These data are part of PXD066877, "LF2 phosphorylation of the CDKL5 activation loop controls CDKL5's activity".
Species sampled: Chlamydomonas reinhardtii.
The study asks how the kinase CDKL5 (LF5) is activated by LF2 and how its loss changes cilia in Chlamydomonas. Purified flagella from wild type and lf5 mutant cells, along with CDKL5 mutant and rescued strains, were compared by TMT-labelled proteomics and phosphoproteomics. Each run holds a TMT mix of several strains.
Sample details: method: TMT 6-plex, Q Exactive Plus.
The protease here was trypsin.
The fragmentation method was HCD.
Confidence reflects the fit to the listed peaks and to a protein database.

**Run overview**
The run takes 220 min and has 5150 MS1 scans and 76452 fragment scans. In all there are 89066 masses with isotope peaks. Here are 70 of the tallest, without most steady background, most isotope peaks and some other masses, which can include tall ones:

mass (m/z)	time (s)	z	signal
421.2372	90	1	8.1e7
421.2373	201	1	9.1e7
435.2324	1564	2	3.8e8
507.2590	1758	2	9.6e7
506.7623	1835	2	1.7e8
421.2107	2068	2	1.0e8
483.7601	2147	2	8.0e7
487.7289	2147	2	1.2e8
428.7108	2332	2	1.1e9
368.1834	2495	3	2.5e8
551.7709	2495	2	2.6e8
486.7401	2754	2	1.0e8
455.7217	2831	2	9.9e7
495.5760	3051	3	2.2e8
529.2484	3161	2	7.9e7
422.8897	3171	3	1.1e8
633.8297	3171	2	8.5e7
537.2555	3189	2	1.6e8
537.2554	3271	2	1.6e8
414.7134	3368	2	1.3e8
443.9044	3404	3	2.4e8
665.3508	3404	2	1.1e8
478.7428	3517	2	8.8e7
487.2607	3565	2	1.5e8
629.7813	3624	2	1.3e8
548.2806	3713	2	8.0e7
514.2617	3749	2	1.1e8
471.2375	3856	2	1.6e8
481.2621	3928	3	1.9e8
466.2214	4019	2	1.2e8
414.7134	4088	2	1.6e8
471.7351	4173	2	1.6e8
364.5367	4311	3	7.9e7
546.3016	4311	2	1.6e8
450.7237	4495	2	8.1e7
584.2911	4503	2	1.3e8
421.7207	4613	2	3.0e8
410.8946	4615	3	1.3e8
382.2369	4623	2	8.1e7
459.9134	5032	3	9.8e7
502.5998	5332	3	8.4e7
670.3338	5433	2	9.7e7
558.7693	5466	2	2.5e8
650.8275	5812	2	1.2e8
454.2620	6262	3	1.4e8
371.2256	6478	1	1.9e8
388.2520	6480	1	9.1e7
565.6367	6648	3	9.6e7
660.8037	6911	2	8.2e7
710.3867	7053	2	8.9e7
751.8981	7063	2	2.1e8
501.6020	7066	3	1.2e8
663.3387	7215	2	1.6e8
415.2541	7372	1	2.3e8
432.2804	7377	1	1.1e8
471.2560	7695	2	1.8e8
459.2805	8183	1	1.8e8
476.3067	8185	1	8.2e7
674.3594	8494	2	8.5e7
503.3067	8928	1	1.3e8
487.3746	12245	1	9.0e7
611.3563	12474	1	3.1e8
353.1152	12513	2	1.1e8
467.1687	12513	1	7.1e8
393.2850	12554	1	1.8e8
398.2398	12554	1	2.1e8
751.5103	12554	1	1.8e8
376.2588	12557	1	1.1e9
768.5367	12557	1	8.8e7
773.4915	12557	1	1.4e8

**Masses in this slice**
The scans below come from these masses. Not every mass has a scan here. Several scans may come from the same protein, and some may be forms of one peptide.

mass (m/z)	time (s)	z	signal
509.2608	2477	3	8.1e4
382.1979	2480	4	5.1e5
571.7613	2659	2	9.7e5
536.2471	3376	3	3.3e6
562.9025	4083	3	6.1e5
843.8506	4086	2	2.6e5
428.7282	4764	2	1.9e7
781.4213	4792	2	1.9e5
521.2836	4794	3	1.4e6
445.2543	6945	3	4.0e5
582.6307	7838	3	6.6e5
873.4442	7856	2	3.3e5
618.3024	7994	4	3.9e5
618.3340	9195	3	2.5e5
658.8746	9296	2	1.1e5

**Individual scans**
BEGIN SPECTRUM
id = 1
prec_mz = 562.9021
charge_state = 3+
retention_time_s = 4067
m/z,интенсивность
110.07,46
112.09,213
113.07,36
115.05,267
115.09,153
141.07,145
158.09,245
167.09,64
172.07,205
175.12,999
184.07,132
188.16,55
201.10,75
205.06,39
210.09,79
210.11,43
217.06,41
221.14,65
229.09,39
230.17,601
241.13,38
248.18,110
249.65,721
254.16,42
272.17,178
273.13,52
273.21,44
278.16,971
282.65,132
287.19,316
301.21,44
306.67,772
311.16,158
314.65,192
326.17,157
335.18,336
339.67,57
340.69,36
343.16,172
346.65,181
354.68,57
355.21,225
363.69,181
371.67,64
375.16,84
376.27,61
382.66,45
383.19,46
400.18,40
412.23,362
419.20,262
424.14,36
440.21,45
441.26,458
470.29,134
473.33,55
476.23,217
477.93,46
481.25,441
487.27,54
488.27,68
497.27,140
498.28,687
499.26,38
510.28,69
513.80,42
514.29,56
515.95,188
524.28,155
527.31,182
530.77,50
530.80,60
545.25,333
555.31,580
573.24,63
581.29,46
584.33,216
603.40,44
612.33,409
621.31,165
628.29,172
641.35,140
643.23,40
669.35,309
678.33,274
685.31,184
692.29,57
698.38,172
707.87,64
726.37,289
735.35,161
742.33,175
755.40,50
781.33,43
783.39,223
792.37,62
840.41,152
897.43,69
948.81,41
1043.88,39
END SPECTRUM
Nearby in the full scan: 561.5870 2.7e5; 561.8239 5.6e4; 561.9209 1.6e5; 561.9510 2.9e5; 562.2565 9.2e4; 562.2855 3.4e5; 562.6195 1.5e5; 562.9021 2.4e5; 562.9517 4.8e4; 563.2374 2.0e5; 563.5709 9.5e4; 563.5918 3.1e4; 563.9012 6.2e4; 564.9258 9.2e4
Possible identities: {"(+229.16)-GPGGGGGGGGGM(+15.99)S(+79.97)GPM(+15.99)R": 0.99}
Labelled peaks: 112.09 -> imm(R-17), 158.09 -> y1-17, 172.07 -> int GGG, 175.12 -> y1, 210.11 -> y3^2, 229.09 -> int GGGG, 230.17 -> tag ion, 273.13 -> y5-98^2, 287.19 -> b1, 346.65 -> y6-98^2, 355.21 -> y3-64, 375.16 -> y7-98^2, 412.23 -> y4-64, 419.20 -> y3, 424.14 -> y7^2, 441.26 -> b3, 470.29 -> a4, 476.23 -> y4, 498.28 -> b4, 527.31 -> a5, 545.25 -> y5-98, 555.31 -> b5, 584.33 -> a6, 612.33 -> b6, 641.35 -> a7, 643.23 -> y5, 669.35 -> b7, 692.29 -> y6-98, 698.38 -> a8, 726.37 -> b8, 755.40 -> a9, 783.39 -> b9, 840.41 -> b10, 897.43 -> b11

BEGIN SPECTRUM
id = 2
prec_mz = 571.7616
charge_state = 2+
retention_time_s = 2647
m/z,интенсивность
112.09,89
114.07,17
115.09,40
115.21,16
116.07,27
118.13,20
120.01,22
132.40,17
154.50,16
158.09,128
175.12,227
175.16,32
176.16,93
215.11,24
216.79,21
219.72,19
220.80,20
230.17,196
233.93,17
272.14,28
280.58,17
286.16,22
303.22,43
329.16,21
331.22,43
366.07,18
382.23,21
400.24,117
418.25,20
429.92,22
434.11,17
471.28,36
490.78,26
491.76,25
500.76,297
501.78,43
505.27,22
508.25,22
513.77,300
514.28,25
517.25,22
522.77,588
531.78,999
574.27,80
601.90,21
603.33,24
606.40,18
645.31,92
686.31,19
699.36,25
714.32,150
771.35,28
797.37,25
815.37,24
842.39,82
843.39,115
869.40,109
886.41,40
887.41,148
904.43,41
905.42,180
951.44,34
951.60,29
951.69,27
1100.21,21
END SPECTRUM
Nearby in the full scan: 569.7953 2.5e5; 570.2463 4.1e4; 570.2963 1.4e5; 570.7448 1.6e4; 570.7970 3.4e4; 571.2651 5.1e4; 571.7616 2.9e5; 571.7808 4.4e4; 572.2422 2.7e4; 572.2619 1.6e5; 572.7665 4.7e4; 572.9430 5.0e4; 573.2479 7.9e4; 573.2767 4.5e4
Possible identities: {"(+229.16)-TS(+79.97)AGGGGGGGR": 0.95}
Labelled peaks: 112.09 -> imm(R-17), 158.09 -> y1-17, 175.12 -> y1, 215.11 -> y2-17, 230.17 -> tag ion, 272.14 -> y3-17, 303.22 -> a1, 329.16 -> y4-17, 331.22 -> b1, 400.24 -> b2-98, 471.28 -> b3-98, 517.25 -> y7, 522.77 -> p-98^2, 574.27 -> y8, 645.31 -> y9, 699.36 -> b7-98, 714.32 -> y10-98

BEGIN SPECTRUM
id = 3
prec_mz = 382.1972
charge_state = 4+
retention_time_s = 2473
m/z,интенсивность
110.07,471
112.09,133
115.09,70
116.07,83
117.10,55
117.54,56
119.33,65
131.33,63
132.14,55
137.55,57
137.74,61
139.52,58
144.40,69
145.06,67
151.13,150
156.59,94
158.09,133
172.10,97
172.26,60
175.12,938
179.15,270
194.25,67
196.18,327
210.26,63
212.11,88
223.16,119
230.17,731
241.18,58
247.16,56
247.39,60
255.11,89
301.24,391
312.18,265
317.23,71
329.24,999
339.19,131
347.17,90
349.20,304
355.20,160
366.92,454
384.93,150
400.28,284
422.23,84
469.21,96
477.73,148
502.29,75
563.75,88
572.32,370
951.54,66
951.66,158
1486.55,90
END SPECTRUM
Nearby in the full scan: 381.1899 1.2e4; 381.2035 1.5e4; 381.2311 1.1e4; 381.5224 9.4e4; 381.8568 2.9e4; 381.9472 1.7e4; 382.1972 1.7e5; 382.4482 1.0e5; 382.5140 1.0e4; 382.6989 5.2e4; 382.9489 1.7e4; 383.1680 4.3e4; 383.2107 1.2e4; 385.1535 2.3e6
Possible identities: {"(+229.16)-VAGDDRENQHR": 0.99}
Labelled peaks: 110.07 -> imm(H), 112.09 -> imm(R-17), 156.59 -> y2^2, 158.09 -> y1-17, 175.12 -> y1, 212.11 -> y3-17^2, 230.17 -> tag ion, 301.24 -> a1, 312.18 -> y2, 329.24 -> b1, 400.28 -> b2, 422.23 -> b6^2, 469.21 -> y7-17^2, 477.73 -> y7^2, 563.75 -> y9^2, 572.32 -> b4

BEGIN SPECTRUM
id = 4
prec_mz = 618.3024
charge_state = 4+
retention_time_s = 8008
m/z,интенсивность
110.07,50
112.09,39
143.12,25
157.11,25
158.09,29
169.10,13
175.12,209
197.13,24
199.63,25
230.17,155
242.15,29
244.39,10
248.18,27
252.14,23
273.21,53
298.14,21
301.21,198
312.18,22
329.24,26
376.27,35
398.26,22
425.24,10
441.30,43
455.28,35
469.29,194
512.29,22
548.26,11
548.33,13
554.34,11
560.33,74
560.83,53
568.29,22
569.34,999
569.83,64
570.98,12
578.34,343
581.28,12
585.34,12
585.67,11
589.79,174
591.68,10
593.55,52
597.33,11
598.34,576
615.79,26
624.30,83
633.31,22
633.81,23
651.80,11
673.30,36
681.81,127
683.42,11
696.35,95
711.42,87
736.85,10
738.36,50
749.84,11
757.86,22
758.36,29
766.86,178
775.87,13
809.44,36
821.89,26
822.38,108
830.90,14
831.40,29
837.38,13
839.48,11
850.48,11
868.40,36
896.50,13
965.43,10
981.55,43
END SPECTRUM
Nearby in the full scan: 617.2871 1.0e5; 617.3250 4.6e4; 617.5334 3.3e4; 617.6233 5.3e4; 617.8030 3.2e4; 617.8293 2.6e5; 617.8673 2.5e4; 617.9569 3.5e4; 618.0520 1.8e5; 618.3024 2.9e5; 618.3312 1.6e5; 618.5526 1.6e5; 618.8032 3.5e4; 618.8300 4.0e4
Possible identities: {"(+229.16)-APAELQGLDS(+79.97)PGRGDGAQQHR isolated at M+1": 0.99}
Labelled peaks: 110.07 -> imm(H), 112.09 -> imm(R-17), 157.11 -> y1-18, 158.09 -> y1-17, 169.10 -> int PA, 175.12 -> y1, 230.17 -> tag ion, 242.15 -> int LQ, 273.21 -> a1, 298.14 -> int PAE, 301.21 -> b1, 312.18 -> y2, 398.26 -> b2, 441.30 -> a3, 469.29 -> b3, 568.29 -> y4, 581.28 -> y11-17^2, 589.79 -> y11^2, 593.55 -> p-98^4, 598.34 -> b4, 624.30 -> y12-98^2, 681.81 -> y13-98^2, 683.42 -> a5, 696.35 -> y6, 711.42 -> b5, 738.36 -> y14-98^2, 766.86 -> y15-98^2, 830.90 -> y16-98^2, 831.40 -> y16-98^2 iso1, 839.48 -> b6, 868.40 -> y8, 896.50 -> b7

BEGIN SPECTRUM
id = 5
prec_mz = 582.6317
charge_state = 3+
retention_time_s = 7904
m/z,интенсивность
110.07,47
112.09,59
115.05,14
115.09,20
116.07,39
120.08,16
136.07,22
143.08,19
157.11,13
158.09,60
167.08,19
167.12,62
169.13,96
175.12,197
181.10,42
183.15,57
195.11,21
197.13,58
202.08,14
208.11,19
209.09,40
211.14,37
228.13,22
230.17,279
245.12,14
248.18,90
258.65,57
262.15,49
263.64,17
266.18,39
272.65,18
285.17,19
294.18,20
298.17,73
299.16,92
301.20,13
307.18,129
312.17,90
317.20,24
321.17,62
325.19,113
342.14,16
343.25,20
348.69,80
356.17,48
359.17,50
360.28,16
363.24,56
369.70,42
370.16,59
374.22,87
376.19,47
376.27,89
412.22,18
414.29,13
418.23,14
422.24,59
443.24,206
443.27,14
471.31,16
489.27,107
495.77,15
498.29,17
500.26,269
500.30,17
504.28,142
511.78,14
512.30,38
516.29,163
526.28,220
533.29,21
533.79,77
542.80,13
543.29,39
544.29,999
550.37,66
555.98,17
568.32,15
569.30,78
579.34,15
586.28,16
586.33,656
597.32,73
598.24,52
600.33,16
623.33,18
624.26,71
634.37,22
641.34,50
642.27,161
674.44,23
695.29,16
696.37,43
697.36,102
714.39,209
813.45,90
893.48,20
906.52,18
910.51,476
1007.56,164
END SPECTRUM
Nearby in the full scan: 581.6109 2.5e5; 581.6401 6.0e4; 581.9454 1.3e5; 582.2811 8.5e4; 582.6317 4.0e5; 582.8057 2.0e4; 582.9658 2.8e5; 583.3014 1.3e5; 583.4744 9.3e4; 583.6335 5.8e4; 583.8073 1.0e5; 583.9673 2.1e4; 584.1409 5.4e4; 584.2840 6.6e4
Possible identities: {"(+229.16)-SGS(+79.97)TPPPVQPLNSR": 0.85, "(+229.16)-SGST(+79.97)PPPVQPLNSR": 0.10}
Positional isomers that this scan does not fully resolve.
Labelled peaks, assuming the first: 112.09 -> imm(R-17), 157.11 -> y1-18, 158.09 -> y1-17, 167.12 -> int PP-28, 169.13 -> int PV-28, 175.12 -> y1, 183.15 -> int PL-28, 195.11 -> int PP, 197.13 -> int PV, 202.08 -> int NS, 211.14 -> int PL, 228.13 -> int VQ, 230.17 -> tag ion, 245.12 -> y2-17, 262.15 -> y2, 294.18 -> int PPV, 317.20 -> b1, 325.19 -> int PVQ, 348.69 -> y6-18^2, 359.17 -> y3-17, 374.22 -> b2, 376.19 -> y3, 412.22 -> int PLNS, 422.24 -> int PPVQ, 443.24 -> b3-98, 489.27 -> y4, 495.77 -> y9-17^2, 504.28 -> y9^2, 544.29 -> b4-98, 568.32 -> y5-18, 569.30 -> y5-17, 586.33 -> y5, 624.26 -> b4-18, 641.34 -> b5-98, 642.27 -> b4, 696.37 -> y6-18, 697.36 -> y6-17, 714.39 -> y6, 813.45 -> y7, 893.48 -> y8-17, 910.51 -> y8, 1007.56 -> y9

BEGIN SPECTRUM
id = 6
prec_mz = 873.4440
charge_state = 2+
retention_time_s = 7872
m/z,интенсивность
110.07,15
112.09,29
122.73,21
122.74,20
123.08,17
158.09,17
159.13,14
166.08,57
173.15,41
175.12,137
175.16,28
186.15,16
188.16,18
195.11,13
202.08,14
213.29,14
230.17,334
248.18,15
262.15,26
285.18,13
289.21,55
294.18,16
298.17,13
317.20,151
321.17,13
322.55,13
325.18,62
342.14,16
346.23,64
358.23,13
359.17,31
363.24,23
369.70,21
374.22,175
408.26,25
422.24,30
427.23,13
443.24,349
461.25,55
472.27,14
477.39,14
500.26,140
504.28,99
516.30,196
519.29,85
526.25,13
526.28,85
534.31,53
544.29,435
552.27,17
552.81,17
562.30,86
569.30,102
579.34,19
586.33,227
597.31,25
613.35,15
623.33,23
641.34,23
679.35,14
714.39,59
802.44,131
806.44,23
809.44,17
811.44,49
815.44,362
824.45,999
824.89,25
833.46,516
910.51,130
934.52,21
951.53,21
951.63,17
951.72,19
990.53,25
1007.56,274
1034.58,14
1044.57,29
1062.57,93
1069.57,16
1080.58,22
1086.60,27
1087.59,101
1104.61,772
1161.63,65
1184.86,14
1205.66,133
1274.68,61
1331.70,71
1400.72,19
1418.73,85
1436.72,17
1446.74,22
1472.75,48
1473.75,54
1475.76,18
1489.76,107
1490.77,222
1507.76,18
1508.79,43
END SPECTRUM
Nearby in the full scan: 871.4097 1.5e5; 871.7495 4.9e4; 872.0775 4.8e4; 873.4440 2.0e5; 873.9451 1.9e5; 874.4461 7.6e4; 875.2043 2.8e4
The same neutral mass as scan 5, at another charge. A modification may sit on another residue here, which would move the fragments between the two sites. The peaks in common include that scan's b2, y1, y2, y5, y6, y8, y9 and y9^2.
Possible identities: {"(+229.16)-SGST(+79.97)PPPVQPLNSR": 0.70, "(+229.16)-SGS(+79.97)TPPPVQPLNSR": 0.25}
Positional isomers that this scan does not fully resolve.
Labelled peaks, assuming the first: 112.09 -> imm(R-17), 158.09 -> y1-17, 175.12 -> y1, 195.11 -> int PP, 202.08 -> int NS, 230.17 -> tag ion, 262.15 -> y2, 289.21 -> a1, 294.18 -> int PPV, 317.20 -> b1, 325.18 -> int PVQ, 346.23 -> a2, 359.17 -> y3-17, 374.22 -> b2, 422.24 -> int PPVQ, 443.24 -> b3-18, 461.25 -> b3, 504.28 -> y9^2, 519.29 -> int PPPVQ, 544.29 -> b4-98, 552.81 -> y10^2, 569.30 -> y5-17, 586.33 -> y5, 641.34 -> b5-98, 714.39 -> y6, 824.45 -> p-98^2, 910.51 -> y8, 934.52 -> b8-98, 990.53 -> y9-17, 1007.56 -> y9, 1062.57 -> b9-98, 1086.60 -> y10-18, 1087.59 -> y10-17, 1104.61 -> y10, 1274.68 -> y12-98, 1331.70 -> y13-98

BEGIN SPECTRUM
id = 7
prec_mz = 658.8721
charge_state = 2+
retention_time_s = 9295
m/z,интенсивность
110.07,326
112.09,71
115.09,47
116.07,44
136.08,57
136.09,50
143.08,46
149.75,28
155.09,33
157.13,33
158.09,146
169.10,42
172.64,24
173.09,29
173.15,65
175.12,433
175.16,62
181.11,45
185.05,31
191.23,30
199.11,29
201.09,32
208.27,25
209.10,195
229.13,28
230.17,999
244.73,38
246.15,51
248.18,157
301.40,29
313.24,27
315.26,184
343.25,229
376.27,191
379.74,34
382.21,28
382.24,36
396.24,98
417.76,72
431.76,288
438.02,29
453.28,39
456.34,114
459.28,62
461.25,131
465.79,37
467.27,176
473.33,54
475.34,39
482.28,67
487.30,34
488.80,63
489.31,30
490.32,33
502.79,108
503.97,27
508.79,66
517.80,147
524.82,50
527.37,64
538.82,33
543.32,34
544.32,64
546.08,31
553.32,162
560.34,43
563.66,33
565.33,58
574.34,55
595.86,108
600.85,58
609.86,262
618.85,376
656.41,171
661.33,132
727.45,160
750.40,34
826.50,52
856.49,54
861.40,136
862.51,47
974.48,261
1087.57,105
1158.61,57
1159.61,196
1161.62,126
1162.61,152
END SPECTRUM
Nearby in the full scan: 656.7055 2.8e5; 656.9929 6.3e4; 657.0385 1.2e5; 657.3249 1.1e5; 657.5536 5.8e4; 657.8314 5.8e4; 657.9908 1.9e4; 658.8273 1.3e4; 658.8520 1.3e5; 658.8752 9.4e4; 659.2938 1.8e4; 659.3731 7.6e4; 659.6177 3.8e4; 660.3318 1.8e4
Possible identities: {"(+229.16)-LLAEAEQSAR": 0.99}
Labelled peaks: 112.09 -> imm(R-17), 158.09 -> y1-17, 175.12 -> y1, 229.13 -> y2-17, 230.17 -> tag ion, 246.15 -> y2, 315.26 -> a1, 343.25 -> b1, 456.34 -> b2, 461.25 -> y4, 527.37 -> b3, 656.41 -> b4, 661.33 -> y6, 727.45 -> b5, 856.49 -> b6, 861.40 -> y8, 974.48 -> y9

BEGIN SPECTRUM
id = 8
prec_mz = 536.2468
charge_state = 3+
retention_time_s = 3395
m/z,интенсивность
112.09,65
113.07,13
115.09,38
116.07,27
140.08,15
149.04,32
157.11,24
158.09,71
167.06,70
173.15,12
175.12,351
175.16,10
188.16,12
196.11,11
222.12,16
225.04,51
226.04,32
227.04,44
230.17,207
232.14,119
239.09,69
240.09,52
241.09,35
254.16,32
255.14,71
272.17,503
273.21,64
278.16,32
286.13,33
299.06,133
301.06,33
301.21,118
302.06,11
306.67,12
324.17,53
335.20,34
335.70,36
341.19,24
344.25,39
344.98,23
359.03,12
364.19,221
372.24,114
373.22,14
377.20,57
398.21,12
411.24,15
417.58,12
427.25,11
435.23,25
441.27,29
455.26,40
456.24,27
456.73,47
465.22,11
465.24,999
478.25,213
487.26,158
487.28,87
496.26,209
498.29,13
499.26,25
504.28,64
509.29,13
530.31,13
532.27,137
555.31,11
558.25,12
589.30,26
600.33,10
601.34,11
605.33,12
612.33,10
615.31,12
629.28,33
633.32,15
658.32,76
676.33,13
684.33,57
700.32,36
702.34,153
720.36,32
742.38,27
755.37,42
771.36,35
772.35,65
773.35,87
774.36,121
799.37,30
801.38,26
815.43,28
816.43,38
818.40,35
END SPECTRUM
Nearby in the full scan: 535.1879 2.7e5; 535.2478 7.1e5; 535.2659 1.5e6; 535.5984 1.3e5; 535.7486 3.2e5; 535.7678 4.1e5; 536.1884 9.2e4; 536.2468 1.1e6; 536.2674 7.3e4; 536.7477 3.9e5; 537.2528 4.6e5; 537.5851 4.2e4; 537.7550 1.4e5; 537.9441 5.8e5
Relative to scan 1, the neutral mass is about 79.97 Da lighter. Recurring here: scan 1's b3, b4, b5, b6 and y1.
Possible identities: {"(+229.16)-GPGGGGGGGGGM(+15.99)SGPM(+15.99)R": 0.85, "other": 0.15}
Labelled peaks: 112.09 -> imm(R-17), 157.11 -> y1-18, 158.09 -> y1-17, 175.12 -> y1, 230.17 -> tag ion, 441.27 -> b3, 498.29 -> b4, 499.26 -> y5-64, 555.31 -> b5, 612.33 -> b6

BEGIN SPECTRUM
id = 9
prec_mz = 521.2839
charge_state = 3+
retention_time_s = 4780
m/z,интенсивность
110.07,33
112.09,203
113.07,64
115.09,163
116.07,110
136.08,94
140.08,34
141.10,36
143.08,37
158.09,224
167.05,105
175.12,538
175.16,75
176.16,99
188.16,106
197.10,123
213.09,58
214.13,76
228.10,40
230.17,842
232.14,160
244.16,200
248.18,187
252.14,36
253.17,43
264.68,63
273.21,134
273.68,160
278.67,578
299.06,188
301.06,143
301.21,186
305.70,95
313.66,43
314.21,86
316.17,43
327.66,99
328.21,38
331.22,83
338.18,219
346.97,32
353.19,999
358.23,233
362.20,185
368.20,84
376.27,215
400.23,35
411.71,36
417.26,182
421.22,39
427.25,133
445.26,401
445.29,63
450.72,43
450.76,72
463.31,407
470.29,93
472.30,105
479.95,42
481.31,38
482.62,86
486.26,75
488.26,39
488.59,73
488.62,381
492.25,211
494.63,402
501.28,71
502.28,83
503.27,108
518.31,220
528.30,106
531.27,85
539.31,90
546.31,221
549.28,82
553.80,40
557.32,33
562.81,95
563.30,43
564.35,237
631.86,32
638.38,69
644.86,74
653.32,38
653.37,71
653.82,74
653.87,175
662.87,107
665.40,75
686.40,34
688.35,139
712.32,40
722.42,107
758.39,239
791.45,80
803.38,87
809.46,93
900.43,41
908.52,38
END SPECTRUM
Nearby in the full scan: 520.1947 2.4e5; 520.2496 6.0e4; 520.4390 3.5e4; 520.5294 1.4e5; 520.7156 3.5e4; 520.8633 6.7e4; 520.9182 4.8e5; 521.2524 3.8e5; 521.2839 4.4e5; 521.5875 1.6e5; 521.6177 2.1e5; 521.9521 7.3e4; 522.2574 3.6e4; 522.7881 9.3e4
Possible identities: {"(+229.16)-TRS(+79.97)VSGTTSK(+229.16)": 0.99}
Labelled peaks: 112.09 -> imm(R-17), 230.17 -> tag ion, 244.16 -> b2^2, 278.67 -> b3-98^2, 327.66 -> b3^2, 328.21 -> b4-98^2, 331.22 -> b1, 376.27 -> y1, 400.23 -> b6-98^2, 411.71 -> b5-18^2, 445.29 -> y2-18, 450.76 -> b7-98^2, 463.31 -> y2, 470.29 -> b2-17, 488.62 -> p-98^3, 501.28 -> b8-98^2, 564.35 -> y3, 665.40 -> y4, 722.42 -> y5, 791.45 -> y6-18, 809.46 -> y6, 908.52 -> y7

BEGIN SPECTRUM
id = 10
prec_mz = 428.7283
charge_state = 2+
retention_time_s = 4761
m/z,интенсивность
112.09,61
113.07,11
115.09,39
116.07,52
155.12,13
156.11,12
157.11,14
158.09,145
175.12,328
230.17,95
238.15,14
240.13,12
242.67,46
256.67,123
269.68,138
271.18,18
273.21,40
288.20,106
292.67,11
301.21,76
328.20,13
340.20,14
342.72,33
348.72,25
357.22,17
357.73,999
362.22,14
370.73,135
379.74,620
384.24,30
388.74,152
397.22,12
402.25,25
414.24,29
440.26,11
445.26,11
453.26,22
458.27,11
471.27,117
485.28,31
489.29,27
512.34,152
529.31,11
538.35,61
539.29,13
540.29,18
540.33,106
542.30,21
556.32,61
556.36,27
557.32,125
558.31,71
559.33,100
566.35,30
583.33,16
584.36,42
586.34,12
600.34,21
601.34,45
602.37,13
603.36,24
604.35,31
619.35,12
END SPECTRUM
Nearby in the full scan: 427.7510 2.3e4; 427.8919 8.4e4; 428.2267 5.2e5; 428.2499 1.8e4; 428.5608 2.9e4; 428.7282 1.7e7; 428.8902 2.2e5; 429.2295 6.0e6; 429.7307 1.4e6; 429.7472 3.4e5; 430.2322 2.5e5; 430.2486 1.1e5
Possible identities: no confident match

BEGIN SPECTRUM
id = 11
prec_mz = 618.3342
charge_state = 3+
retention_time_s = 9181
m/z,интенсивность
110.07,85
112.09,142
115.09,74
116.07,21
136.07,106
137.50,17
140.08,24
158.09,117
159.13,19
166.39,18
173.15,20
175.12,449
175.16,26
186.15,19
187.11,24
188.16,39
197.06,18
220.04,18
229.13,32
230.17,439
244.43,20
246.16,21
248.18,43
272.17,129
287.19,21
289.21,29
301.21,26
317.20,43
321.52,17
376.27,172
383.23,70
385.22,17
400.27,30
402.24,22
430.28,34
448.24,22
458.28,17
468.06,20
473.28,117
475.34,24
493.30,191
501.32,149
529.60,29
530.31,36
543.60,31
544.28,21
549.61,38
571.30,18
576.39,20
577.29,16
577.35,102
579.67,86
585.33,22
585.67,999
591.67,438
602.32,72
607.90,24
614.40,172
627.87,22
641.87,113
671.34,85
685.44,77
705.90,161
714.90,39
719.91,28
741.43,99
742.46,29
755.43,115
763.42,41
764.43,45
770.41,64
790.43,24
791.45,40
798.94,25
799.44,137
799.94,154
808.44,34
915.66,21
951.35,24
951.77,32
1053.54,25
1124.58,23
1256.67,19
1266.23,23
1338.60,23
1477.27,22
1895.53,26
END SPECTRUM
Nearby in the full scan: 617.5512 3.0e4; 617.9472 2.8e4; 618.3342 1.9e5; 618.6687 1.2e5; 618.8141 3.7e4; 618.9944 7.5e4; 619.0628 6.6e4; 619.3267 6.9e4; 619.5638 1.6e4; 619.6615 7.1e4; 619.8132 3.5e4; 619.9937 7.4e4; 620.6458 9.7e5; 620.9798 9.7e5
Possible identities: {"(+229.16)-SLALAGSRVS(+79.97)EAGVAR": 0.99}
Labelled peaks: 112.09 -> imm(R-17), 158.09 -> y1-17, 175.12 -> y1, 229.13 -> y2-17, 230.17 -> tag ion, 246.16 -> y2, 289.21 -> a1, 317.20 -> b1, 385.22 -> y4-17, 402.24 -> y4, 430.28 -> b2, 473.28 -> y5, 493.30 -> b8^2, 501.32 -> b3, 571.30 -> y12-98^2, 577.35 -> b10-98^2, 585.67 -> p-98^3, 602.32 -> y6, 614.40 -> b4, 641.87 -> b11-98^2, 671.34 -> y7-98, 685.44 -> b5, 705.90 -> b13-98^2, 719.91 -> y15-98^2, 742.46 -> b6, 755.43 -> b14-98^2, 770.41 -> y8-98

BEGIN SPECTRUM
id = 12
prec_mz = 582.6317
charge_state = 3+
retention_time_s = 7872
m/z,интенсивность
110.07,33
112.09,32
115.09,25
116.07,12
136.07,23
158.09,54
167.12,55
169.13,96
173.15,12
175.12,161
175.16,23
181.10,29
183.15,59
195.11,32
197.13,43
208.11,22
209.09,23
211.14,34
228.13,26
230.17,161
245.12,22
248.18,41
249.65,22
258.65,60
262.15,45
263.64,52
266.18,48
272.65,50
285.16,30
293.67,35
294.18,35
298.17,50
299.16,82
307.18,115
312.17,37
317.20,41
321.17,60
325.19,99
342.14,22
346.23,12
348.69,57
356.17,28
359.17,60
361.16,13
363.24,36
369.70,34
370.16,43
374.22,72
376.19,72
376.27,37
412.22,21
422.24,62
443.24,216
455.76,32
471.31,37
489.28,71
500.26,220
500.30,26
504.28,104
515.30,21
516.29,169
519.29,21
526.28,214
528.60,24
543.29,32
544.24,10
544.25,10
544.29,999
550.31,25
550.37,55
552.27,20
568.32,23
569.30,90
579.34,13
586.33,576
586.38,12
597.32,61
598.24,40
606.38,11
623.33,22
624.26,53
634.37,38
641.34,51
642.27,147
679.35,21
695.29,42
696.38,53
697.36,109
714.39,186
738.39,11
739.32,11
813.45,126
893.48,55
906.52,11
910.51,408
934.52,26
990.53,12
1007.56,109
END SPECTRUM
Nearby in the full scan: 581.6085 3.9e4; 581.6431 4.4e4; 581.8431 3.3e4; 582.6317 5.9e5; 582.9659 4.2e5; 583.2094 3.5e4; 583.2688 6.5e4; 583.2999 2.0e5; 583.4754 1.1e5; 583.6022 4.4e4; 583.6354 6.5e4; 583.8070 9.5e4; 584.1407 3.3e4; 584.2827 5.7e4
The same precursor as scan 5. Recurring here: that scan's y3, y4, y5, y6, y7, y8, y9 and y9^2.
Possible identities: {"(+229.16)-SGS(+79.97)TPPPVQPLNSR": 0.90, "(+229.16)-SGST(+79.97)PPPVQPLNSR": 0.10}
Positional isomers that this scan does not fully resolve.
Labelled peaks, assuming the first: 112.09 -> imm(R-17), 158.09 -> y1-17, 167.12 -> int PP-28, 169.13 -> int PV-28, 175.12 -> y1, 183.15 -> int PL-28, 195.11 -> int PP, 197.13 -> int PV, 211.14 -> int PL, 228.13 -> int VQ, 230.17 -> tag ion, 245.12 -> y2-17, 262.15 -> y2, 293.67 -> y5^2, 294.18 -> int PPV, 317.20 -> b1, 325.19 -> int PVQ, 346.23 -> a2, 348.69 -> y6-18^2, 359.17 -> y3-17, 374.22 -> b2, 376.19 -> y3, 412.22 -> int PLNS, 422.24 -> int PPVQ, 443.24 -> b3-98, 455.76 -> y8^2, 489.28 -> y4, 504.28 -> y9^2, 519.29 -> int PPPVQ, 544.29 -> b4-98, 568.32 -> y5-18, 569.30 -> y5-17, 586.33 -> y5, 624.26 -> b4-18, 641.34 -> b5-98, 642.27 -> b4, 696.38 -> y6-18, 697.36 -> y6-17, 714.39 -> y6, 738.39 -> b6-98, 739.32 -> b5, 813.45 -> y7, 893.48 -> y8-17, 910.51 -> y8, 934.52 -> b8-98, 990.53 -> y9-17, 1007.56 -> y9

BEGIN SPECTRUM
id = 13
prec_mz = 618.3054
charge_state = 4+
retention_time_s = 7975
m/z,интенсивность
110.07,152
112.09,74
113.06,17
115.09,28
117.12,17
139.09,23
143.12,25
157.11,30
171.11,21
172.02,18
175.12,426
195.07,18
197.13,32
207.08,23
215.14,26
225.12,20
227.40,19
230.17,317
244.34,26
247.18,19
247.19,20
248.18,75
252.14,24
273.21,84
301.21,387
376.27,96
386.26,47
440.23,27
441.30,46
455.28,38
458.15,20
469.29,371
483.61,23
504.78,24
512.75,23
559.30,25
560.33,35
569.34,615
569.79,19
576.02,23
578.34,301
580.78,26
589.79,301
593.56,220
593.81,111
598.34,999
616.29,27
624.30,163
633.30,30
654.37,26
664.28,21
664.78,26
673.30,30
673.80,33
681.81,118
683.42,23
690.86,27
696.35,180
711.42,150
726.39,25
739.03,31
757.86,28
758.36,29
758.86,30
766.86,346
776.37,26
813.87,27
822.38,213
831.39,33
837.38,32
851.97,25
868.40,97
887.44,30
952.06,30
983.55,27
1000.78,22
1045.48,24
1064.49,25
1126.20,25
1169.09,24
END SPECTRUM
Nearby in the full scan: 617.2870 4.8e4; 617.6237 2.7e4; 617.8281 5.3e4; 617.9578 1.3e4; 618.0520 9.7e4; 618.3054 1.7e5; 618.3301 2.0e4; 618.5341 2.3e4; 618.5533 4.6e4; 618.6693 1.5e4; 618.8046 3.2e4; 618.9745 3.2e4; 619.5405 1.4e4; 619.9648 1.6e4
Possible identities: {"(+229.16)-APAELQGLDS(+79.97)PGRGDGAQQHR isolated at M+1": 0.99}
Labelled peaks: 110.07 -> imm(H), 112.09 -> imm(R-17), 143.12 -> int GL-28, 157.11 -> y1-18, 171.11 -> int GL, 175.12 -> y1, 230.17 -> tag ion, 273.21 -> a1, 301.21 -> b1, 440.23 -> y3, 441.30 -> a3, 469.29 -> b3, 512.75 -> y9^2, 580.78 -> y11-18^2, 589.79 -> y11^2, 593.56 -> p-98^4, 593.81 -> p-98^4 iso1, 598.34 -> b4, 624.30 -> y12-98^2, 664.28 -> y12-18^2, 664.78 -> y12-18^2 iso1, 681.81 -> y13-98^2, 683.42 -> a5, 696.35 -> y6, 711.42 -> b5, 766.86 -> y15-98^2, 868.40 -> y8, 887.44 -> y17-98^2, 1064.49 -> y10-17

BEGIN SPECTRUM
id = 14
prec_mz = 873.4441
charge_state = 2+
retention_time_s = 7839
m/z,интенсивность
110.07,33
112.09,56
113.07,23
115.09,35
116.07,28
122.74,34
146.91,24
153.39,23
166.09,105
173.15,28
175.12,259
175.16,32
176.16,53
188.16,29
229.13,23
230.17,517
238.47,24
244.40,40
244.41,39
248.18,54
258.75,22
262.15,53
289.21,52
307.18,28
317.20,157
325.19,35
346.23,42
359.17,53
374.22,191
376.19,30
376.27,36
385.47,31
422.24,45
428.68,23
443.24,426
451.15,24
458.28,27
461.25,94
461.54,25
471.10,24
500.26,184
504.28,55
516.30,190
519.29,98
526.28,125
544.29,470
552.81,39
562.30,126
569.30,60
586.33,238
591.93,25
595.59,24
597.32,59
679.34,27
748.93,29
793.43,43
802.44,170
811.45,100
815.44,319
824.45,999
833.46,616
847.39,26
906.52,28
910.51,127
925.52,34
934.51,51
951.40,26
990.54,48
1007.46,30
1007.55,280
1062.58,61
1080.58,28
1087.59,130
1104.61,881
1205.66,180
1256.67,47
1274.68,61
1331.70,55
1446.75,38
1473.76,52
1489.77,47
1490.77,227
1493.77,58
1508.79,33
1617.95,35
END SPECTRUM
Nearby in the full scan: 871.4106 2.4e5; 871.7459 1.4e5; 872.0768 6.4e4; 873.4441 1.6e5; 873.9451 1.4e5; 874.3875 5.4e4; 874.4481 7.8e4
The same neutral mass as scan 5, in a different charge state. The peaks in common include scan 5's b2, y1, y2, y3, y5, y8, y9 and y9^2.
Possible identities: {"(+229.16)-SGS(+79.97)TPPPVQPLNSR": 0.50, "(+229.16)-SGST(+79.97)PPPVQPLNSR": 0.45}
Positional isomers that this scan does not fully resolve.
Labelled peaks, assuming the first: 112.09 -> imm(R-17), 175.12 -> y1, 230.17 -> tag ion, 262.15 -> y2, 289.21 -> a1, 317.20 -> b1, 325.19 -> int PVQ, 346.23 -> a2, 359.17 -> y3-17, 374.22 -> b2, 376.19 -> y3, 422.24 -> int PPVQ, 443.24 -> b3-98, 504.28 -> y9^2, 519.29 -> int PPPVQ, 544.29 -> b4-98, 552.81 -> y10^2, 569.30 -> y5-17, 586.33 -> y5, 824.45 -> p-98^2, 910.51 -> y8, 934.51 -> b8-98, 990.54 -> y9-17, 1007.55 -> y9, 1062.58 -> b9-98, 1087.59 -> y10-17, 1104.61 -> y10, 1205.66 -> y11, 1274.68 -> y12-98, 1331.70 -> y13-98

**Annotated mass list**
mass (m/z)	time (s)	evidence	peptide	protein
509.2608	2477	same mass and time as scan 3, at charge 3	(+229.16)-VAGDDRENQHR	DRC1
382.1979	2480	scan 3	(+229.16)-VAGDDRENQHR	DRC1
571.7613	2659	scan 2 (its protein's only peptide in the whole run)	(+229.16)-TS(+79.97)AGGGGGGGR	Uncharacterized protein (A0A2K3E2A8) (rests on one peptide)
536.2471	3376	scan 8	(+229.16)-GPGGGGGGGGGM(+15.99)SGPM(+15.99)R	DRC1
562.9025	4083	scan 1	(+229.16)-GPGGGGGGGGGM(+15.99)S(+79.97)GPM(+15.99)R	DRC1
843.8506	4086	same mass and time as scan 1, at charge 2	(+229.16)-GPGGGGGGGGGM(+15.99)S(+79.97)GPM(+15.99)R	DRC1
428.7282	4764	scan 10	unlabelled	-
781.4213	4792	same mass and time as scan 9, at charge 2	(+229.16)-TRS(+79.97)VSGTTSK(+229.16)	Cilia- and flagella-associated protein 418 (A0A2K3CQE3)
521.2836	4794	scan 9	(+229.16)-TRS(+79.97)VSGTTSK(+229.16)	Cilia- and flagella-associated protein 418 (A0A2K3CQE3)
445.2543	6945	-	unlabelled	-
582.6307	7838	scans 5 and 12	(+229.16)-SGS(+79.97)TPPPVQPLNSR (site uncertain)	Cilia- and flagella-associated protein 418 (A0A2K3CQE3)
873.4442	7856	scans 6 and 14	(+229.16)-SGST(+79.97)PPPVQPLNSR (site uncertain)	Cilia- and flagella-associated protein 418 (A0A2K3CQE3)
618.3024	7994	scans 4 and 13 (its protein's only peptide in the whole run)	(+229.16)-APAELQGLDS(+79.97)PGRGDGAQQHR isolated at M+1	Uncharacterized protein (A0A2K3E2A8) (rests on one peptide)
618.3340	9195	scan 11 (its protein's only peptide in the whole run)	(+229.16)-SLALAGSRVS(+79.97)EAGVAR	F-box/LRR-repeat protein 15-like leucin rich repeat domain-containing protein (A0A2K3D794) (rests on one peptide)
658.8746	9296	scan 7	(+229.16)-LLAEAEQSAR	DRC1

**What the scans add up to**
- Scans 1, 3, 7 and 8: 3 peptides of Dynein regulatory complex protein 1 (DRC1, P0DL09). These scans cover residues 75-85, 99-108 and 593-609 of its 698 residues.
- Scans 2, 4 and 13: 2 peptides of Uncharacterized protein (CHLRE_02g100950v5, A0A2K3E2A8). These scans cover residues 7-27 and 2675-2685 of its 5750 residues.
- Scans 5, 6, 9, 12 and 14: 2 peptides of Cilia- and flagella-associated protein 418 (CHLRE_17g722400v5, A0A2K3CQE3). These scans cover residues 12-25 and 52-61 of its 233 residues.